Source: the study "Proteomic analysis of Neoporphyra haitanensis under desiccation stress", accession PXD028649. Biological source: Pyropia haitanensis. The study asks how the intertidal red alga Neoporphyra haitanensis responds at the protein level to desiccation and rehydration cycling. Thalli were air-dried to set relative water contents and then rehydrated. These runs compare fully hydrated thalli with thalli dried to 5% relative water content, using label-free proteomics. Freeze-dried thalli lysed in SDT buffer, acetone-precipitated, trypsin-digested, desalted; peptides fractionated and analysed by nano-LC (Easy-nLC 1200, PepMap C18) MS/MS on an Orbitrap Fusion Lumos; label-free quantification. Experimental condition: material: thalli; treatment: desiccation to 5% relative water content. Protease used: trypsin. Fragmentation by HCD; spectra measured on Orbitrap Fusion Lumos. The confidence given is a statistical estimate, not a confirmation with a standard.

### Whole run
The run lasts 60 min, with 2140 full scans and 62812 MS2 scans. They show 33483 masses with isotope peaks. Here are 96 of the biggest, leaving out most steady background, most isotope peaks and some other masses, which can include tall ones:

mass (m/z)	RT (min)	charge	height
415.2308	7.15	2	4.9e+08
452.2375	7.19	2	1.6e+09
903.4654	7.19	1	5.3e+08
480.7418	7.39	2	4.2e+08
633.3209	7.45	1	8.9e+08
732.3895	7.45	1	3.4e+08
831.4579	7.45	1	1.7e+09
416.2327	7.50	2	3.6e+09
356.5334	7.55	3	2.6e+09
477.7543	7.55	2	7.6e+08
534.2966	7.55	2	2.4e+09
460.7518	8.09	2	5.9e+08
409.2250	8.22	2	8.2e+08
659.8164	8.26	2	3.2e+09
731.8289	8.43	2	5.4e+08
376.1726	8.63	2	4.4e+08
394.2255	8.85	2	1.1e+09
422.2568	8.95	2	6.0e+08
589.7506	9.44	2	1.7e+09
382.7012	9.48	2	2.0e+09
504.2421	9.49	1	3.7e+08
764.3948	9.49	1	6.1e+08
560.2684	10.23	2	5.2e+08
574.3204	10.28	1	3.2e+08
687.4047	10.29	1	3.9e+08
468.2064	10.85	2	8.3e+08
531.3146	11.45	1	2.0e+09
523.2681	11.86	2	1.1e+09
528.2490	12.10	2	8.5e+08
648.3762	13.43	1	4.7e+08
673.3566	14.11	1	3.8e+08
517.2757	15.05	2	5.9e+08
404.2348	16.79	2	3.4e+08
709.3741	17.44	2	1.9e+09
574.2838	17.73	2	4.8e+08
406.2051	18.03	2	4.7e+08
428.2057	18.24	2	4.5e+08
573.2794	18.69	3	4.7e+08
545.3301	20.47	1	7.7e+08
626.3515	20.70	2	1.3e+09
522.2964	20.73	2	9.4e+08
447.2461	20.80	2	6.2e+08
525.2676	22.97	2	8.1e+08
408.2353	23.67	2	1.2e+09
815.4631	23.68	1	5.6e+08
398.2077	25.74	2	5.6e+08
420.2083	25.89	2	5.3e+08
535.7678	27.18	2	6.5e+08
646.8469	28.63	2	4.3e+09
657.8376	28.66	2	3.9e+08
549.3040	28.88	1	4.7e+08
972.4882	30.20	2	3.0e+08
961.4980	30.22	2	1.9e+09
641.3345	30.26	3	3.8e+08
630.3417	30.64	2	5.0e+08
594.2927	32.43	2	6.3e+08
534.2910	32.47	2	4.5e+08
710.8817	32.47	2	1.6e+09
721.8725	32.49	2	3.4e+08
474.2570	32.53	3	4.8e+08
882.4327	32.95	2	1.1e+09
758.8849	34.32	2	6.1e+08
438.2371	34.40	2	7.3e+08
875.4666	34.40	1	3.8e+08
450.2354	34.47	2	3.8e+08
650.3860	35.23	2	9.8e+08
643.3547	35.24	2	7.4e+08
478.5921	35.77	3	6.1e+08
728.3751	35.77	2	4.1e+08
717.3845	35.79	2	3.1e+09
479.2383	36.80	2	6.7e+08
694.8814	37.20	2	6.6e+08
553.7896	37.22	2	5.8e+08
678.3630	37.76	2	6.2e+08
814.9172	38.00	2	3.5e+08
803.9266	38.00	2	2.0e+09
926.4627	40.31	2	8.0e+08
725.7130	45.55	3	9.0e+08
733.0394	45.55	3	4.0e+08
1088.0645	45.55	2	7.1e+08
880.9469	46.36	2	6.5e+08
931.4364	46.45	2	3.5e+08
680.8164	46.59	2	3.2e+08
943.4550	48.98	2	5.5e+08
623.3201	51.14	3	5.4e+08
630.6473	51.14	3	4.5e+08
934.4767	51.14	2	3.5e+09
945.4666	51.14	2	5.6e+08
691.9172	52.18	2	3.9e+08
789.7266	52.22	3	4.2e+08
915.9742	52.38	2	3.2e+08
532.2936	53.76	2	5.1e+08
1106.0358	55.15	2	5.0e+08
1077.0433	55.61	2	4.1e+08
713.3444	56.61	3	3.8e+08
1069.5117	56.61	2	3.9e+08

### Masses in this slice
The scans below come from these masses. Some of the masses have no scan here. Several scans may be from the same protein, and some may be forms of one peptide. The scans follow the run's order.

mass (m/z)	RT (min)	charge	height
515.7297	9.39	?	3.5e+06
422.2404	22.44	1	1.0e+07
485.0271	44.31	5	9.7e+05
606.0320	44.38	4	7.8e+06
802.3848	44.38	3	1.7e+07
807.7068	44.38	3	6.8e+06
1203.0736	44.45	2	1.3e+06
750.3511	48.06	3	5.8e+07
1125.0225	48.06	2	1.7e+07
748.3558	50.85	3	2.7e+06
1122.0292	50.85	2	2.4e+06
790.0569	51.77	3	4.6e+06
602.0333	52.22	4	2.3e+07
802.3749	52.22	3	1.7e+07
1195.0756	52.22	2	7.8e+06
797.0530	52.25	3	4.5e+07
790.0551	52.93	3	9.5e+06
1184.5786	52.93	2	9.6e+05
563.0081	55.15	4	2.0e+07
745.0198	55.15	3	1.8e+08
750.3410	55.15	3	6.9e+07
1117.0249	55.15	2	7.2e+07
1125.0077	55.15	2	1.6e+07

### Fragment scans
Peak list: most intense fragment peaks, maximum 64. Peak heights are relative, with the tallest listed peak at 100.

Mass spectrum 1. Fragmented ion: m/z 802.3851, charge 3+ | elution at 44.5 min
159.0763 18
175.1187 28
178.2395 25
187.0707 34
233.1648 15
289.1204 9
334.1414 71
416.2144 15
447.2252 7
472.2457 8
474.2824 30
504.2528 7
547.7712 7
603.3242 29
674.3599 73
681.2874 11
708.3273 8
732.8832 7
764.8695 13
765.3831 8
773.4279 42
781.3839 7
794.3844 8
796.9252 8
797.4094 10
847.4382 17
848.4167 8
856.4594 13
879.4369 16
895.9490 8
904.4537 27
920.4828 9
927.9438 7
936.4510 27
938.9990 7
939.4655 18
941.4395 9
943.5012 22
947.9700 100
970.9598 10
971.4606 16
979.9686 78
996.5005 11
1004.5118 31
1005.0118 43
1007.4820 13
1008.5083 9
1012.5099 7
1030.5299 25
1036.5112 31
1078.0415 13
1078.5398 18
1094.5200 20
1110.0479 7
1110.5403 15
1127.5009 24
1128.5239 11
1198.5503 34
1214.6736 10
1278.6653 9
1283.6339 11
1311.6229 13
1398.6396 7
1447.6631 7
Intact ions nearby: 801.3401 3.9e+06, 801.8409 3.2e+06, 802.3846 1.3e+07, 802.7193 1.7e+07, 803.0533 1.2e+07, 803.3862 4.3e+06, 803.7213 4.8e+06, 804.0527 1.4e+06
Assignments:
- y1 +R, 175.1187
- y4 +GNK, 474.2824
- y5 +E, 603.3242
- y6 +A, 674.3599
- y7 +V, 773.4279
- y9 +SM(ox), 1007.4820
- y9²⁺, 504.2528
- y10 +S, 1094.5200
- y10²⁺, 547.7712
- y12 +AL, 1278.6653
- y13²⁺ +D(na), 708.3273
- y14²⁺ +L, 764.8695
- y16²⁺ +TQ, 879.4369
- y17²⁺ +N, 936.4510
- y18²⁺ +S, 979.9686
- y19²⁺ +L, 1036.5112
- y20²⁺ +F, 1110.0479
- b2 +GE, 187.0707
- b3 +F, 334.1414
- b4 +L, 447.2252
- b10, 1127.5009
- b11 +A, 1198.5503
- b12 +L, 1311.6229
- b13 +S, 1398.6396
- y9-CH4SO, 943.5012
- y10-CH4SO, 1030.5299
- y17-CH4SO²⁺, 904.4537
- y17-NH3²⁺, 927.9438
- y18-CH4SO²⁺, 947.9700
- y18-H2O²⁺, 970.9598
- y18-NH3²⁺, 971.4606
- y19-CH4SO²⁺, 1004.5118
- y20-CH4SO²⁺, 1078.0415
- a2, 159.0763
- a12, 1283.6339
- int. LSNT, 416.2144
- y19-CH4SO²⁺ M+1, 1005.0118
- y20-CH4SO²⁺ M+1, 1078.5398
- y20²⁺ M+1, 1110.5403
Leading candidate: GEFLSNTQLDALSSM(ox)VAEGNKR plus a sodium ion in place of a proton (+21.982 Da), site not determined
Estimated probability: 90%

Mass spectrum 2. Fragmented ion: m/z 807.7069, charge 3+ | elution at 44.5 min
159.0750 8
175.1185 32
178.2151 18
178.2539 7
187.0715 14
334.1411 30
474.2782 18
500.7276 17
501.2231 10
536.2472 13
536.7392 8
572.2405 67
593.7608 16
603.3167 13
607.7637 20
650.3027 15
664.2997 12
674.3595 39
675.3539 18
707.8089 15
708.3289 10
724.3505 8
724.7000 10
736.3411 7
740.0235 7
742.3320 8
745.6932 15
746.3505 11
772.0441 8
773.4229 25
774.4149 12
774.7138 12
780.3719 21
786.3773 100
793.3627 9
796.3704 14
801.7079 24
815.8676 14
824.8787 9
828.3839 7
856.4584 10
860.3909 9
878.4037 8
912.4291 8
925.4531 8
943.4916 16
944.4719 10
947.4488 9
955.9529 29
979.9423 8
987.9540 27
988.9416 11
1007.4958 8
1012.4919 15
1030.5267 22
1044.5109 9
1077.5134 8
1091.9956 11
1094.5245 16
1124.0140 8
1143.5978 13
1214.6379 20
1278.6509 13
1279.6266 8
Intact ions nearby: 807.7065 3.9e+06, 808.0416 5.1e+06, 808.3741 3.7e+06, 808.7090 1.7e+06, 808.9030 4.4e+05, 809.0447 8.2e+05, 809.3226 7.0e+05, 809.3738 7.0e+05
Relative to scan 1, the neutral mass is about 15.97 Da heavier. Shared peaks include scan 1's y1, y4, y5, y6, y7, y9, y10 and y12. Moved by the same mass, divided by the ion's charge: scan 1's y18²⁺ to 987.9540.
Assignments:
- y1 +R, 175.1185
- y4 +GNK, 474.2782
- y5 +E, 603.3167
- y6 +A, 674.3595
- y7 +V, 773.4229
- y9 +SM(ox), 1007.4958
- y10 +S, 1094.5245
- y12 +AL, 1278.6509
- y18²⁺, 987.9540
- b2 +GE, 187.0715
- b3 +F, 334.1411
- b21²⁺, 1124.0140
- y9-CH4SO, 943.4916
- y10-CH4SO, 1030.5267
- y10-NH3, 1077.5134
- y13-NH3²⁺, 707.8089
- y15-NH3²⁺, 828.3839
- y16-H2O²⁺, 878.4037
- y18-CH4SO²⁺, 955.9529
- b8-NH3, 860.3909
- a2, 159.0750
- prec-CH4SO³⁺, 786.3773
- prec-H2O³⁺, 801.7079
Leading candidate: GEFLSNTQLDALSSM(ox)VAEGNKR with a calcium ion in place of two protons (+37.947 Da); the site is not settled
Estimated probability: 90%

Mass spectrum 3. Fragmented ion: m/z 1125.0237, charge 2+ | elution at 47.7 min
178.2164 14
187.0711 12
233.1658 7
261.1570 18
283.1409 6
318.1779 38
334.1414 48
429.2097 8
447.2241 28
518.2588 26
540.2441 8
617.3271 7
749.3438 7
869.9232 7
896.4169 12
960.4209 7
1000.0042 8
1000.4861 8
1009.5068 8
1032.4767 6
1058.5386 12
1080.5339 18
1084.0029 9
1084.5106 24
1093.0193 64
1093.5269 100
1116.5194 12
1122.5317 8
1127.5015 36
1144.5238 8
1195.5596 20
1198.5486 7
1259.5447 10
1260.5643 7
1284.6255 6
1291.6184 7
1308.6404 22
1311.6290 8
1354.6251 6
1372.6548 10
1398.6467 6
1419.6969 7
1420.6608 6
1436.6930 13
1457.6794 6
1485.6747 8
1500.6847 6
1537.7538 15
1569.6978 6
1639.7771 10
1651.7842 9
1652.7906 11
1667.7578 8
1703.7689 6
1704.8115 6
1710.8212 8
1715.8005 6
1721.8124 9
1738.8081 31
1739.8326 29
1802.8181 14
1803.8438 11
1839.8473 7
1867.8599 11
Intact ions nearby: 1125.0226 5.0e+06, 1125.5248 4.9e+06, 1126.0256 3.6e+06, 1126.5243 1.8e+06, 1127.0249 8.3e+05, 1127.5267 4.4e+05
Compared with scan 1, this peptide measures about 156.10 Da lighter. Shared peaks include that scan's b2, b3, b4, b10, b11, b12 and b13. Shifted by that mass: scan 1's y4 to 318.1779 (y3 here), y6 to 518.2588 (y5 here), y7 to 617.3271 (y6 here).
Assignments:
- y2 +NK, 261.1570
- y3 +G, 318.1779
- y5 +AE, 518.2588
- y6 +V, 617.3271
- y11, 1122.5317
- y12 +D(na), 1259.5447
- y13 +L, 1372.6548
- y14 +Q, 1500.6847
- y16 +NT, 1715.8005
- b2 +GE, 187.0711
- b3 +F, 334.1414
- b4 +L, 447.2241
- b7 +SNT, 749.3438
- b10 +QLD(na), 1127.5015
- b11 +A, 1198.5486
- b12 +L, 1311.6290
- b13 +S, 1398.6467
- b14 +S, 1485.6747
- b17 +M(ox)VA, 1802.8181
- y12-CH4SO, 1195.5596
- y13-CH4SO, 1308.6404
- y13-H2O, 1354.6251
- y14-CH4SO, 1436.6930
- y15-CH4SO, 1537.7538
- y16-CH4SO, 1651.7842
- b4-H2O, 429.2097
- prec-CH4SO²⁺, 1093.0193
- prec-NH3²⁺, 1116.5194
- prec-CH4SO²⁺ M+1, 1093.5269
- y16-CH4SO M+1, 1652.7906
Leading candidate: GEFLSNTQLDALSSM(ox)VAEGNK with a sodium ion in place of a proton (+21.982 Da); the site is not settled
Estimated probability: 90%

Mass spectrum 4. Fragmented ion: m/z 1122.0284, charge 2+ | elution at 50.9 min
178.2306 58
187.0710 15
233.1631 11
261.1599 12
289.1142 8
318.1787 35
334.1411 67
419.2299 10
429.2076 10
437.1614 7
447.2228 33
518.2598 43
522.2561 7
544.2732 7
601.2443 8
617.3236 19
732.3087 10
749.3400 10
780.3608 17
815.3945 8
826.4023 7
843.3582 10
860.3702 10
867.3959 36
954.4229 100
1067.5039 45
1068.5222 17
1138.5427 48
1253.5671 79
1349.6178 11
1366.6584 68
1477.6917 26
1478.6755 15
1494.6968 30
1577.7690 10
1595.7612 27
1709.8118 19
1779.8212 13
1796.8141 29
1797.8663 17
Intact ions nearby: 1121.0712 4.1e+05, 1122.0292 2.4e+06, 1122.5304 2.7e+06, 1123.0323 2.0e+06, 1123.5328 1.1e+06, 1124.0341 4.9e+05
Compared with scan 3, the neutral mass is about 5.99 Da lighter. Recurring here: that scan's b2, b3, b4, b7, y2, y3, y5 and y6. Moved by the same mass: that scan's b17 to 1796.8141, y12 to 1253.5671, y13 to 1366.6584, y14 to 1494.6968, y16 to 1709.8118.
Assignments:
- y2 +NK, 261.1599
- y3 +G, 318.1787
- y5 +AE, 518.2598
- y6 +V, 617.3236
- y7 +M(diox), 780.3608
- y8 +S, 867.3959
- y9 +S, 954.4229
- y10 +L, 1067.5039
- y11 +A, 1138.5427
- y12 +D, 1253.5671
- y13 +L, 1366.6584
- y14 +Q, 1494.6968
- y15 +T, 1595.7612
- y16 +N, 1709.8118
- b2 +GE, 187.0710
- b3 +F, 334.1411
- b4 +L, 447.2228
- b7 +SNT, 749.3400
- b17, 1796.8141
- y13-NH3, 1349.6178
- y14-NH3, 1477.6917
- y15-H2O, 1577.7690
- b4-H2O, 429.2076
- b7-NH3, 732.3087
- b8-NH3, 860.3702
- b17-NH3, 1779.8212
- a4, 419.2299
Leading candidate: GEFLSNTQLDALSSM(diox)VAEGNK
Estimated probability: 90%

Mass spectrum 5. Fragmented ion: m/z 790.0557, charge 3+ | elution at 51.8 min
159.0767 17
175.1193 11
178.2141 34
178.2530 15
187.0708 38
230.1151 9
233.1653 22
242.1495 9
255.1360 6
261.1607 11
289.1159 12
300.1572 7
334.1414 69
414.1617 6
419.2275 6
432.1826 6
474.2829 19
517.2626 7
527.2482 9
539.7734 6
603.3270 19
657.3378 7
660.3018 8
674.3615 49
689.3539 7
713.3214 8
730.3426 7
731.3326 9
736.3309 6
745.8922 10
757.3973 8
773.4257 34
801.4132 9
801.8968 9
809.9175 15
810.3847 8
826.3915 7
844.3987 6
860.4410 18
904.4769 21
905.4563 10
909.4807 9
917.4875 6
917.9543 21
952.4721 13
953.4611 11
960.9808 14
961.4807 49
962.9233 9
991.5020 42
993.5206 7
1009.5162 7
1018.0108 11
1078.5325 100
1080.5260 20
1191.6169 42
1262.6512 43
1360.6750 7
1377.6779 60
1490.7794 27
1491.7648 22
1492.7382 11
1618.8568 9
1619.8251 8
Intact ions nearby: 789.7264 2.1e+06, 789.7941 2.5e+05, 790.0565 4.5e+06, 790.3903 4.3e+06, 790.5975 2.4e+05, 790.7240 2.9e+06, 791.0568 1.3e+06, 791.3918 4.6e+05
Compared with scan 1, this peptide measures about 36.99 Da lighter. Recurring here: that scan's b2, b3, y1, y4, y5, y6 and y7. Shifted by that mass, divided by the ion's charge: that scan's y17²⁺ to 917.9543, y18²⁺ to 961.4807, y19²⁺ to 1018.0108.
Assignments:
- y1 +R, 175.1193
- y4 +GNK, 474.2829
- y5 +E, 603.3270
- y6 +A, 674.3615
- y7 +V, 773.4257
- y8 +M, 904.4769
- y9 +S, 991.5020
- y10 +S, 1078.5325
- y10²⁺, 539.7734
- y11 +L, 1191.6169
- y12 +A, 1262.6512
- y13²⁺ +D, 689.3539
- y14 +L, 1490.7794
- y14²⁺, 745.8922
- y15²⁺ +Q, 809.9175
- y16²⁺ +T, 860.4410
- y17²⁺ +N(deam), 917.9543
- y18²⁺ +S, 961.4807
- y19²⁺ +L, 1018.0108
- b2 +GE, 187.0708
- b3 +F, 334.1414
- b13, 1377.6779
- y6-NH3, 657.3378
- y13-NH3, 1360.6750
- y15-NH3²⁺, 801.4132
- y18-H2O²⁺, 952.4721
- y19-NH3²⁺, 1009.5162
- a2, 159.0767
- int. TQ, 230.1151
- int. FL-CO, 233.1653
- int. QL, 242.1495
- int. FL, 261.1607
- int. LDA, 300.1572
Leading candidate: GEFLSN(deam)TQLDALSSMVAEGNKR
Estimated probability: 98%

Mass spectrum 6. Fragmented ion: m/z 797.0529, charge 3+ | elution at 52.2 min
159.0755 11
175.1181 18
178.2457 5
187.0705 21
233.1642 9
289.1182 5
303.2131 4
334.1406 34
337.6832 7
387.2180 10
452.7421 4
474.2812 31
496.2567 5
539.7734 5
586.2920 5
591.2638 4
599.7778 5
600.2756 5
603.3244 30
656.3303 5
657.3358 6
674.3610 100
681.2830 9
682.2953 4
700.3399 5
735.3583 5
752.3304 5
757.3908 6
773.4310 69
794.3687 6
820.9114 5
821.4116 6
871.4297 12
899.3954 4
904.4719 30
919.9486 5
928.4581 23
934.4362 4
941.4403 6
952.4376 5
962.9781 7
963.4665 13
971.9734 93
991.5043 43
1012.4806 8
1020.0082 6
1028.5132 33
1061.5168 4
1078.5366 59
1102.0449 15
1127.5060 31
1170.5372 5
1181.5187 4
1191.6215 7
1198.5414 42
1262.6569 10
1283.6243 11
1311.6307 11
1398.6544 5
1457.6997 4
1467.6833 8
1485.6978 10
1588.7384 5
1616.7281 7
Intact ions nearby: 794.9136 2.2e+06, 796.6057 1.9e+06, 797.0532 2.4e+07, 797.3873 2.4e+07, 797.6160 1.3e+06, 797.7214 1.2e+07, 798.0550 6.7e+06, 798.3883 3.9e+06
Relative to scan 1, this peptide measures about 16.00 Da lighter. The peaks in common include that scan's b11, b12, b13, y1, y4, y5, y6 and y7. Shifted by that mass, divided by the ion's charge: scan 1's y9 to 991.5043, y9²⁺ to 496.2567, y10 to 1078.5366, y10²⁺ to 539.7734, y12 to 1262.6569.
Assignments:
- y1 +R, 175.1181
- y2 +K, 303.2131
- y4 +GN, 474.2812
- y5 +E, 603.3244
- y6 +A, 674.3610
- y6²⁺, 337.6832
- y7 +V, 773.4310
- y7²⁺, 387.2180
- y8 +M, 904.4719
- y8²⁺, 452.7421
- y9 +S, 991.5043
- y9²⁺, 496.2567
- y10 +S, 1078.5366
- y10²⁺, 539.7734
- y11 +L, 1191.6215
- y12 +A, 1262.6569
- y13²⁺ +D(na), 700.3399
- y15²⁺ +QL, 820.9114
- y16²⁺ +T, 871.4297
- y17²⁺ +N, 928.4581
- y18²⁺ +S, 971.9734
- y19²⁺ +L, 1028.5132
- y20²⁺ +F, 1102.0449
- b2 +GE, 187.0705
- b3 +F, 334.1406
- b10, 1127.5060
- b11 +A, 1198.5414
- b12 +L, 1311.6307
- b13 +S, 1398.6544
- b14 +S, 1485.6978
- b15 +M, 1616.7281
- y5-NH3, 586.2920
- y6-NH3, 657.3358
- y10-NH3, 1061.5168
- y17-NH3²⁺, 919.9486
- y18-H2O²⁺, 962.9781
- y18-NH3²⁺, 963.4665
- y19-NH3²⁺, 1020.0082
- b11-NH3, 1181.5187
- b14-H2O, 1467.6833
- a2, 159.0755
- a12, 1283.6243
- a14, 1457.6997
- a15, 1588.7384
- y15²⁺ M+1, 821.4116
Leading candidate: GEFLSNTQLDALSSMVAEGNKR with a sodium ion in place of a proton (+21.982 Da); the site is not settled
Estimated probability: 90%

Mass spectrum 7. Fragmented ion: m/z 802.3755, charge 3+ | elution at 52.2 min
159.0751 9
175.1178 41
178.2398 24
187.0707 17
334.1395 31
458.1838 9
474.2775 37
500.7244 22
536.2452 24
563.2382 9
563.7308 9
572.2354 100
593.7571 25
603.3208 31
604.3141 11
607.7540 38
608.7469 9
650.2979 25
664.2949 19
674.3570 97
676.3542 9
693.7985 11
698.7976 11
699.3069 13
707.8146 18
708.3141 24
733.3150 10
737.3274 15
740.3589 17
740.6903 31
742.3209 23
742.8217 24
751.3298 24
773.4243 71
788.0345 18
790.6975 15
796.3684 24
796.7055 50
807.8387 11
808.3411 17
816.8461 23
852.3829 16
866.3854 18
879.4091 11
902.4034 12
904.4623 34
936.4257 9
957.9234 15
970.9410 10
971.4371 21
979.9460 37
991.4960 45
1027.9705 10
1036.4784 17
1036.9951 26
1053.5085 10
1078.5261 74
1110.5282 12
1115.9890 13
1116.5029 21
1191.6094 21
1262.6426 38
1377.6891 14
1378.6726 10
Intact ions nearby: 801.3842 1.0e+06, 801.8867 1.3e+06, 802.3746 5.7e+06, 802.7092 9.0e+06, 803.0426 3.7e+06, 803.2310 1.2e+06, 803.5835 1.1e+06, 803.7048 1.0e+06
Relative to scan 2, this peptide measures about 15.99 Da lighter. Shared peaks include scan 2's b2, b3, y1, y4, y5, y6 and y7. Shifted by that mass, divided by the ion's charge: scan 2's y9 to 991.4960, y10 to 1078.5261, y12 to 1262.6426, y18²⁺ to 979.9460.
Assignments:
- y1 +R, 175.1178
- y4 +GNK, 474.2775
- y5 +E, 603.3208
- y6 +A, 674.3570
- y7 +V, 773.4243
- y8 +M, 904.4623
- y9 +S, 991.4960
- y10 +S, 1078.5261
- y11 +L, 1191.6094
- y12 +A, 1262.6426
- y13²⁺ +D(ca), 708.3141
- y16²⁺ +TQL, 879.4091
- y17²⁺ +N, 936.4257
- y18²⁺ +S, 979.9460
- y19²⁺ +L, 1036.4784
- b2 +GE, 187.0707
- b3 +F, 334.1395
- b21²⁺, 1115.9890
- y13-H2O²⁺, 699.3069
- y18-H2O²⁺, 970.9410
- y18-NH3²⁺, 971.4371
- y19-NH3²⁺, 1027.9705
- a2, 159.0751
- prec-H2O³⁺, 796.3684
- prec-H2O³⁺ M+1, 796.7055
Leading candidate: GEFLSNTQLDALSSMVAEGNKR with a calcium ion in place of two protons (+37.947 Da); the site is not settled
Estimated probability: 90%

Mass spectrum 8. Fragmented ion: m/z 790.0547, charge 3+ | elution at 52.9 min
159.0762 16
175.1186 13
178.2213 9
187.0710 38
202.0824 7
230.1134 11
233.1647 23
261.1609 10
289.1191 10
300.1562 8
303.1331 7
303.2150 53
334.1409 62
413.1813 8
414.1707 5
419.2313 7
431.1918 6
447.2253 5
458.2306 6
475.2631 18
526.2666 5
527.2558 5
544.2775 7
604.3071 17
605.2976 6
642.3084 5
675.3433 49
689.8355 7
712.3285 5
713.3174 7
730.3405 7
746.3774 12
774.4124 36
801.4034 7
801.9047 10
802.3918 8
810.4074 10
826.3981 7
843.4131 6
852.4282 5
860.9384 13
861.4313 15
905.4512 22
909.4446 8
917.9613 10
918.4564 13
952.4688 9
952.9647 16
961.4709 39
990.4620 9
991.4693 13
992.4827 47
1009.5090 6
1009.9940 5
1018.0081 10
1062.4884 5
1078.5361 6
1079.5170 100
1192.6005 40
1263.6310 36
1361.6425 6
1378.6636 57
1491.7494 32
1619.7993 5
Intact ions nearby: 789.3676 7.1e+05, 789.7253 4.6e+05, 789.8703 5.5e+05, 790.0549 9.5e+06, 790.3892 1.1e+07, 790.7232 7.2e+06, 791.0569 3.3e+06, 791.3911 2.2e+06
Same precursor as scan 5. A modification may sit on another residue here, which would move the fragments between the two sites. Recurring here: scan 5's b2, b3, y1, y17²⁺, y18²⁺ and y19²⁺.
Assignments:
- y1 +R, 175.1186
- y2 +K, 303.2150
- y4 +GN(deam), 475.2631
- y5 +E, 604.3071
- y6 +A, 675.3433
- y7 +V, 774.4124
- y8 +M, 905.4512
- y9 +S, 992.4827
- y10 +S, 1079.5170
- y11 +L, 1192.6005
- y12 +A, 1263.6310
- y13 +D, 1378.6636
- y13²⁺, 689.8355
- y14 +L, 1491.7494
- y14²⁺, 746.3774
- y15 +Q, 1619.7993
- y15²⁺, 810.4074
- y16²⁺ +T, 860.9384
- y17²⁺ +N, 917.9613
- y18²⁺ +S, 961.4709
- y19²⁺ +L, 1018.0081
- b2 +GE, 187.0710
- b3 +F, 334.1409
- b4 +L, 447.2253
- y4-NH3, 458.2306
- y10-NH3, 1062.4884
- y13-NH3, 1361.6425
- y15-H2O²⁺, 801.4034
- y16-NH3²⁺, 852.4282
- y17-NH3²⁺, 909.4446
- y18-H2O²⁺, 952.4688
- y18-NH3²⁺, 952.9647
- y19-NH3²⁺, 1009.5090
- a2, 159.0762
- a4, 419.2313
- int. SN, 202.0824
- int. TQ, 230.1134
- int. FL-CO, 233.1647
- int. FL, 261.1609
- int. LDA, 300.1562
- int. SNT, 303.1331
- int. SNTQ, 431.1918
- y15-H2O²⁺ M+1, 801.9047
- y17²⁺ M+1, 918.4564
Leading candidate: GEFLSNTQLDALSSMVAEGN(deam)KR
Estimated probability: 99%

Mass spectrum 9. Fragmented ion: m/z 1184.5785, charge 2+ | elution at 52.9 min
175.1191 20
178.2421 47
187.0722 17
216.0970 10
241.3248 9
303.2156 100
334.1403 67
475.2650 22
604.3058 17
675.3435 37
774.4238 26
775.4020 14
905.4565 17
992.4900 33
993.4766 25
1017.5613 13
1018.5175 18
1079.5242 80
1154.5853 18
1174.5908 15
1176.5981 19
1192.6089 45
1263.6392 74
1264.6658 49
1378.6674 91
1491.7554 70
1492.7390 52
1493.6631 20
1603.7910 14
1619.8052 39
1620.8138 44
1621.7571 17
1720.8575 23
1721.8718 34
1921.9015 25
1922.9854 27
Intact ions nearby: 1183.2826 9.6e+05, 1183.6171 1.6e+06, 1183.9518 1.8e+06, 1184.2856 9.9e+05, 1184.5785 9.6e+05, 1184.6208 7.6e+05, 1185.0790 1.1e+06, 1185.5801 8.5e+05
The same neutral mass as scan 8, in a different charge state and at about the same time. The peaks in common include scan 8's y8, y9, y10, y11, y12, y13, y14 and y15.
Assignments:
- y1 +R, 175.1191
- y2 +K, 303.2156
- y4 +GN(deam), 475.2650
- y5 +E, 604.3058
- y6 +A, 675.3435
- y7 +V, 774.4238
- y8 +M, 905.4565
- y9 +S, 992.4900
- y10 +S, 1079.5242
- y11 +L, 1192.6089
- y12 +A, 1263.6392
- y13 +D, 1378.6674
- y14 +L, 1491.7554
- y15 +Q, 1619.8052
- y16 +T, 1720.8575
- b2 +GE, 187.0722
- b3 +F, 334.1403
- y11-H2O, 1174.5908
- int. NT, 216.0970
- y15 M+1, 1620.8138
- y16 M+1, 1721.8718
Leading candidate: GEFLSNTQLDALSSMVAEGN(deam)KR
Estimated probability: 98%

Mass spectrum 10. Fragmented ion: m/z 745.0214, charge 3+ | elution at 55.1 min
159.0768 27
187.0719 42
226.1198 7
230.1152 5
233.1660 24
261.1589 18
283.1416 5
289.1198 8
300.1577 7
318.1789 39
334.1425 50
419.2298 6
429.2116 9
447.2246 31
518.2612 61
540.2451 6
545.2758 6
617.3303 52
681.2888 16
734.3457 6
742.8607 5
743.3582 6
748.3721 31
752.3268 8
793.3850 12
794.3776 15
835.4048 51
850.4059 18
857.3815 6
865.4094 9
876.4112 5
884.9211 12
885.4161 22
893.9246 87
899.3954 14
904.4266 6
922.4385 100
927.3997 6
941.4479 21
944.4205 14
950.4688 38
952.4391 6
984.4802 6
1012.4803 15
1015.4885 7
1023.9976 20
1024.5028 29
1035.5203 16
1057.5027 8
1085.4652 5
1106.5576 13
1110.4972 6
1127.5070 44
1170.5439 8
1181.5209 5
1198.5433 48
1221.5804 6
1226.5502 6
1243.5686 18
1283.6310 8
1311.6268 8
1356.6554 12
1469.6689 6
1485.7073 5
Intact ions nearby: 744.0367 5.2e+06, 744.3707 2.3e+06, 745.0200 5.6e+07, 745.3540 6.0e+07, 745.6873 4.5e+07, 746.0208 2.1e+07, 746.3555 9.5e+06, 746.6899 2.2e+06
Against scan 3, the neutral mass is about 15.99 Da lighter. Shared peaks include that scan's b10, b11, b12, b14, y2, y3, y5 and y6. Shifted by that mass: scan 3's y11 to 1106.5576, y12 to 1243.5686, y13 to 1356.6554.
Assignments:
- y2 +NK, 261.1589
- y3 +G, 318.1789
- y5 +AE, 518.2612
- y6 +V, 617.3303
- y7 +M, 748.3721
- y8 +S, 835.4048
- y9 +S, 922.4385
- y10 +L, 1035.5203
- y11 +A, 1106.5576
- y12 +D(na), 1243.5686
- y13 +L, 1356.6554
- y14²⁺ +Q, 742.8607
- y15²⁺ +T, 793.3850
- y16²⁺ +N, 850.4059
- y17²⁺ +S, 893.9246
- y18²⁺ +L, 950.4688
- y19²⁺ +F, 1023.9976
- b2 +GE, 187.0719
- b3 +F, 334.1425
- b4 +L, 447.2246
- b10, 1127.5070
- b11 +A, 1198.5433
- b12 +L, 1311.6268
- b14 +SS, 1485.7073
- y4-H2O, 429.2116
- y9-H2O, 904.4266
- y11-NH3²⁺, 545.2758
- y12-NH3, 1226.5502
- y14-NH3²⁺, 734.3457
- y17-H2O²⁺, 884.9211
- y17-NH3²⁺, 885.4161
- y19-NH3²⁺, 1015.4885
- b11-NH3, 1181.5209
- a2, 159.0768
- a4, 419.2298
- a11, 1170.5439
- a12, 1283.6310
- int. TQ, 230.1152
- int. VAE, 300.1577
- y14²⁺ M+1, 743.3582
- y19²⁺ M+1, 1024.5028
Leading candidate: GEFLSNTQLDALSSMVAEGNK with a sodium ion in place of a proton (+21.982 Da); the site is not settled
Estimated probability: 90%

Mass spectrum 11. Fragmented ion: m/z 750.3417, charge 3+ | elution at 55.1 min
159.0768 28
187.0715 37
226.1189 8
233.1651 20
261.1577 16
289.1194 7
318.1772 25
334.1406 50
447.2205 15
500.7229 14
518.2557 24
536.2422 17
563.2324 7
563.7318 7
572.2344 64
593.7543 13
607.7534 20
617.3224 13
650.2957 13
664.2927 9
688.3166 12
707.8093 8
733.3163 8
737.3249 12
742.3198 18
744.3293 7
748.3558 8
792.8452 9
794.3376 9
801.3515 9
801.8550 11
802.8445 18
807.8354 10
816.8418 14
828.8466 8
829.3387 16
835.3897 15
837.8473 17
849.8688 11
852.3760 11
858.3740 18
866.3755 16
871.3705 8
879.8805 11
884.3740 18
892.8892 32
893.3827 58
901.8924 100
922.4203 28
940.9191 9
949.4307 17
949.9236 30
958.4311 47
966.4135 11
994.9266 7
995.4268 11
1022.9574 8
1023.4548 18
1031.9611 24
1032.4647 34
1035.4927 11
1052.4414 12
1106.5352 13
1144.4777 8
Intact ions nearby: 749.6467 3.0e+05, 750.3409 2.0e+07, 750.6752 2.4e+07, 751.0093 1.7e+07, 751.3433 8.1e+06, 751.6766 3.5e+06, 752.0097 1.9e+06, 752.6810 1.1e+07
Against scan 7, the neutral mass is about 156.10 Da lighter. Shared peaks include scan 7's b2 and b3. Moved by the same mass: scan 7's y4 to 318.1772 (y3 here), y6 to 518.2557 (y5 here), y7 to 617.3224 (y6 here), y8 to 748.3558 (y7 here), y9 to 835.3897 (y8 here).
Assignments:
- y2 +NK, 261.1577
- y3 +G, 318.1772
- y5 +AE, 518.2557
- y6 +V, 617.3224
- y7 +M, 748.3558
- y8 +S, 835.3897
- y9 +S, 922.4203
- y10 +L, 1035.4927
- y11 +A, 1106.5352
- y15²⁺, 801.3515
- y16²⁺ +N, 858.3740
- y17²⁺ +S, 901.8924
- y18²⁺ +L, 958.4311
- y19²⁺ +F, 1031.9611
- y19³⁺, 688.3166
- b2 +GE, 187.0715
- b3 +F, 334.1406
- b4 +L, 447.2205
- y14-NH3²⁺, 742.3198
- y15-NH3²⁺, 792.8452
- y16-NH3²⁺, 849.8688
- y17-H2O²⁺, 892.8892
- y17-NH3²⁺, 893.3827
- y18-H2O²⁺, 949.4307
- y18-NH3²⁺, 949.9236
- y19-H2O²⁺, 1022.9574
- y19-NH3²⁺, 1023.4548
- a2, 159.0768
- prec-H2O³⁺, 744.3293
- y15²⁺ M+1, 801.8550
- y19²⁺ M+1, 1032.4647
Leading candidate: GEFLSNTQLDALSSMVAEGNK plus a calcium ion in place of two protons (+37.947 Da), site not determined
Estimated probability: 90%

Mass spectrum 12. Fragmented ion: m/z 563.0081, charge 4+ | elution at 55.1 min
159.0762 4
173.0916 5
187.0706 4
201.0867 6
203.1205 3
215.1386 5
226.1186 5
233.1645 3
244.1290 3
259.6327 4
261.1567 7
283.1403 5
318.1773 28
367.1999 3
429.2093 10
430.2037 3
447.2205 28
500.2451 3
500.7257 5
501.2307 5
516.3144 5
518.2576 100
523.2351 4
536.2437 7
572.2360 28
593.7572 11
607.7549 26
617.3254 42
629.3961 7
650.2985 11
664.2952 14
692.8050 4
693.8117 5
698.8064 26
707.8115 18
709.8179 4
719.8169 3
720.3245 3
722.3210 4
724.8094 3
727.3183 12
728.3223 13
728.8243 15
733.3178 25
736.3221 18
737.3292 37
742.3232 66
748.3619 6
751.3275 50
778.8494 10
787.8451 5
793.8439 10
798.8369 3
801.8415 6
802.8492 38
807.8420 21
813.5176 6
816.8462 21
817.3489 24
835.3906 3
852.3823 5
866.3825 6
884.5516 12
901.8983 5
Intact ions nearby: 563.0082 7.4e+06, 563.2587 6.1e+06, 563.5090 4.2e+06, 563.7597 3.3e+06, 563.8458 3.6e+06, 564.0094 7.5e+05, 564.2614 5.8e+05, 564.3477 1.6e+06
Assignments:
- y2 +NK, 261.1567
- y3 +G, 318.1773
- y5 +AE, 518.2576
- y5²⁺, 259.6327
- y6 +V, 617.3254
- y7 +M, 748.3619
- y8 +S, 835.3906
- y17²⁺, 901.8983
- b2 +GE, 187.0706
- b4 +FL, 447.2205
- y2-NH3, 244.1290
- y5-H2O, 500.2451
- y5-NH3, 501.2307
- y14-NH3²⁺, 742.3232
- b4-H2O, 429.2093
- a2, 159.0762
Leading candidate: GEFLSNTQLDALSSMVAEGNK and a calcium ion in place of two protons (+37.947 Da), position not fixed by the fragments
Estimated probability: 40%

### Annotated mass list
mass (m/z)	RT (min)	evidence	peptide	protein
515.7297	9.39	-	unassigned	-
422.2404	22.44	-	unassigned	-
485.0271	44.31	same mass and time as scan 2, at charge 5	GEFLSNTQLDALSSM(ox)VAEGNKR and a calcium ion in place of two protons (+37.947 Da), position not fixed by the fragments	cpcB
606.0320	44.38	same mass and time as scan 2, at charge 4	GEFLSNTQLDALSSM(ox)VAEGNKR and a calcium ion in place of two protons (+37.947 Da), position not fixed by the fragments	cpcB
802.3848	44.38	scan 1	GEFLSNTQLDALSSM(ox)VAEGNKR with a sodium ion in place of a proton (+21.982 Da) (unlocalised)	cpcB
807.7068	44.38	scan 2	GEFLSNTQLDALSSM(ox)VAEGNKR + a calcium ion in place of two protons (+37.947 Da) (site open)	cpcB
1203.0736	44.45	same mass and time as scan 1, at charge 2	GEFLSNTQLDALSSM(ox)VAEGNKR with a sodium ion in place of a proton (+21.982 Da); the site is not settled	cpcB
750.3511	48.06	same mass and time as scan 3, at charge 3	GEFLSNTQLDALSSM(ox)VAEGNK plus a sodium ion in place of a proton (+21.982 Da), site not determined	cpcB
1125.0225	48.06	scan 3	GEFLSNTQLDALSSM(ox)VAEGNK, carrying a sodium ion in place of a proton (+21.982 Da) at an undetermined site	cpcB
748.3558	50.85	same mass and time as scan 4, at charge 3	GEFLSNTQLDALSSM(diox)VAEGNK	cpcB
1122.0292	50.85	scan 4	GEFLSNTQLDALSSM(diox)VAEGNK	cpcB
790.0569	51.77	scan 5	GEFLSN(deam)TQLDALSSMVAEGNKR	cpcB
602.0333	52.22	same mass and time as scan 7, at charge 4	GEFLSNTQLDALSSMVAEGNKR and a calcium ion in place of two protons (+37.947 Da), position not fixed by the fragments	cpcB
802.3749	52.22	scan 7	GEFLSNTQLDALSSMVAEGNKR plus a calcium ion in place of two protons (+37.947 Da), site not determined	cpcB
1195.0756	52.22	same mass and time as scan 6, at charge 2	GEFLSNTQLDALSSMVAEGNKR plus a sodium ion in place of a proton (+21.982 Da), site not determined	cpcB
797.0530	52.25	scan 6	GEFLSNTQLDALSSMVAEGNKR plus a sodium ion in place of a proton (+21.982 Da), site not determined	cpcB
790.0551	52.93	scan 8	GEFLSNTQLDALSSMVAEGN(deam)KR	cpcB
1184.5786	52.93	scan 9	GEFLSNTQLDALSSMVAEGN(deam)KR	cpcB
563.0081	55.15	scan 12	GEFLSNTQLDALSSMVAEGNK plus a calcium ion in place of two protons (+37.947 Da), site not determined (only a guess)	cpcB, if the peptide is right
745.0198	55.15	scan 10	GEFLSNTQLDALSSMVAEGNK and a sodium ion in place of a proton (+21.982 Da), position not fixed by the fragments	cpcB
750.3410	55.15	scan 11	GEFLSNTQLDALSSMVAEGNK plus a calcium ion in place of two protons (+37.947 Da), site not determined	cpcB
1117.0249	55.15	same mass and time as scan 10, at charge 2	GEFLSNTQLDALSSMVAEGNK plus a sodium ion in place of a proton (+21.982 Da), site not determined	cpcB
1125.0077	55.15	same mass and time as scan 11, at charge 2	GEFLSNTQLDALSSMVAEGNK and a calcium ion in place of two protons (+37.947 Da), position not fixed by the fragments	cpcB

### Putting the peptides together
- Scans 1, 2, 3, 4, 5, 6, 7, 8, 9, 10 and 11: 2 peptides of C-phycocyanin beta chain (cpcB, Q1XDB0, Pyropia yezoensis). These scans cover residues 16-37 of its 172 residues. Scan 12 may belong here too.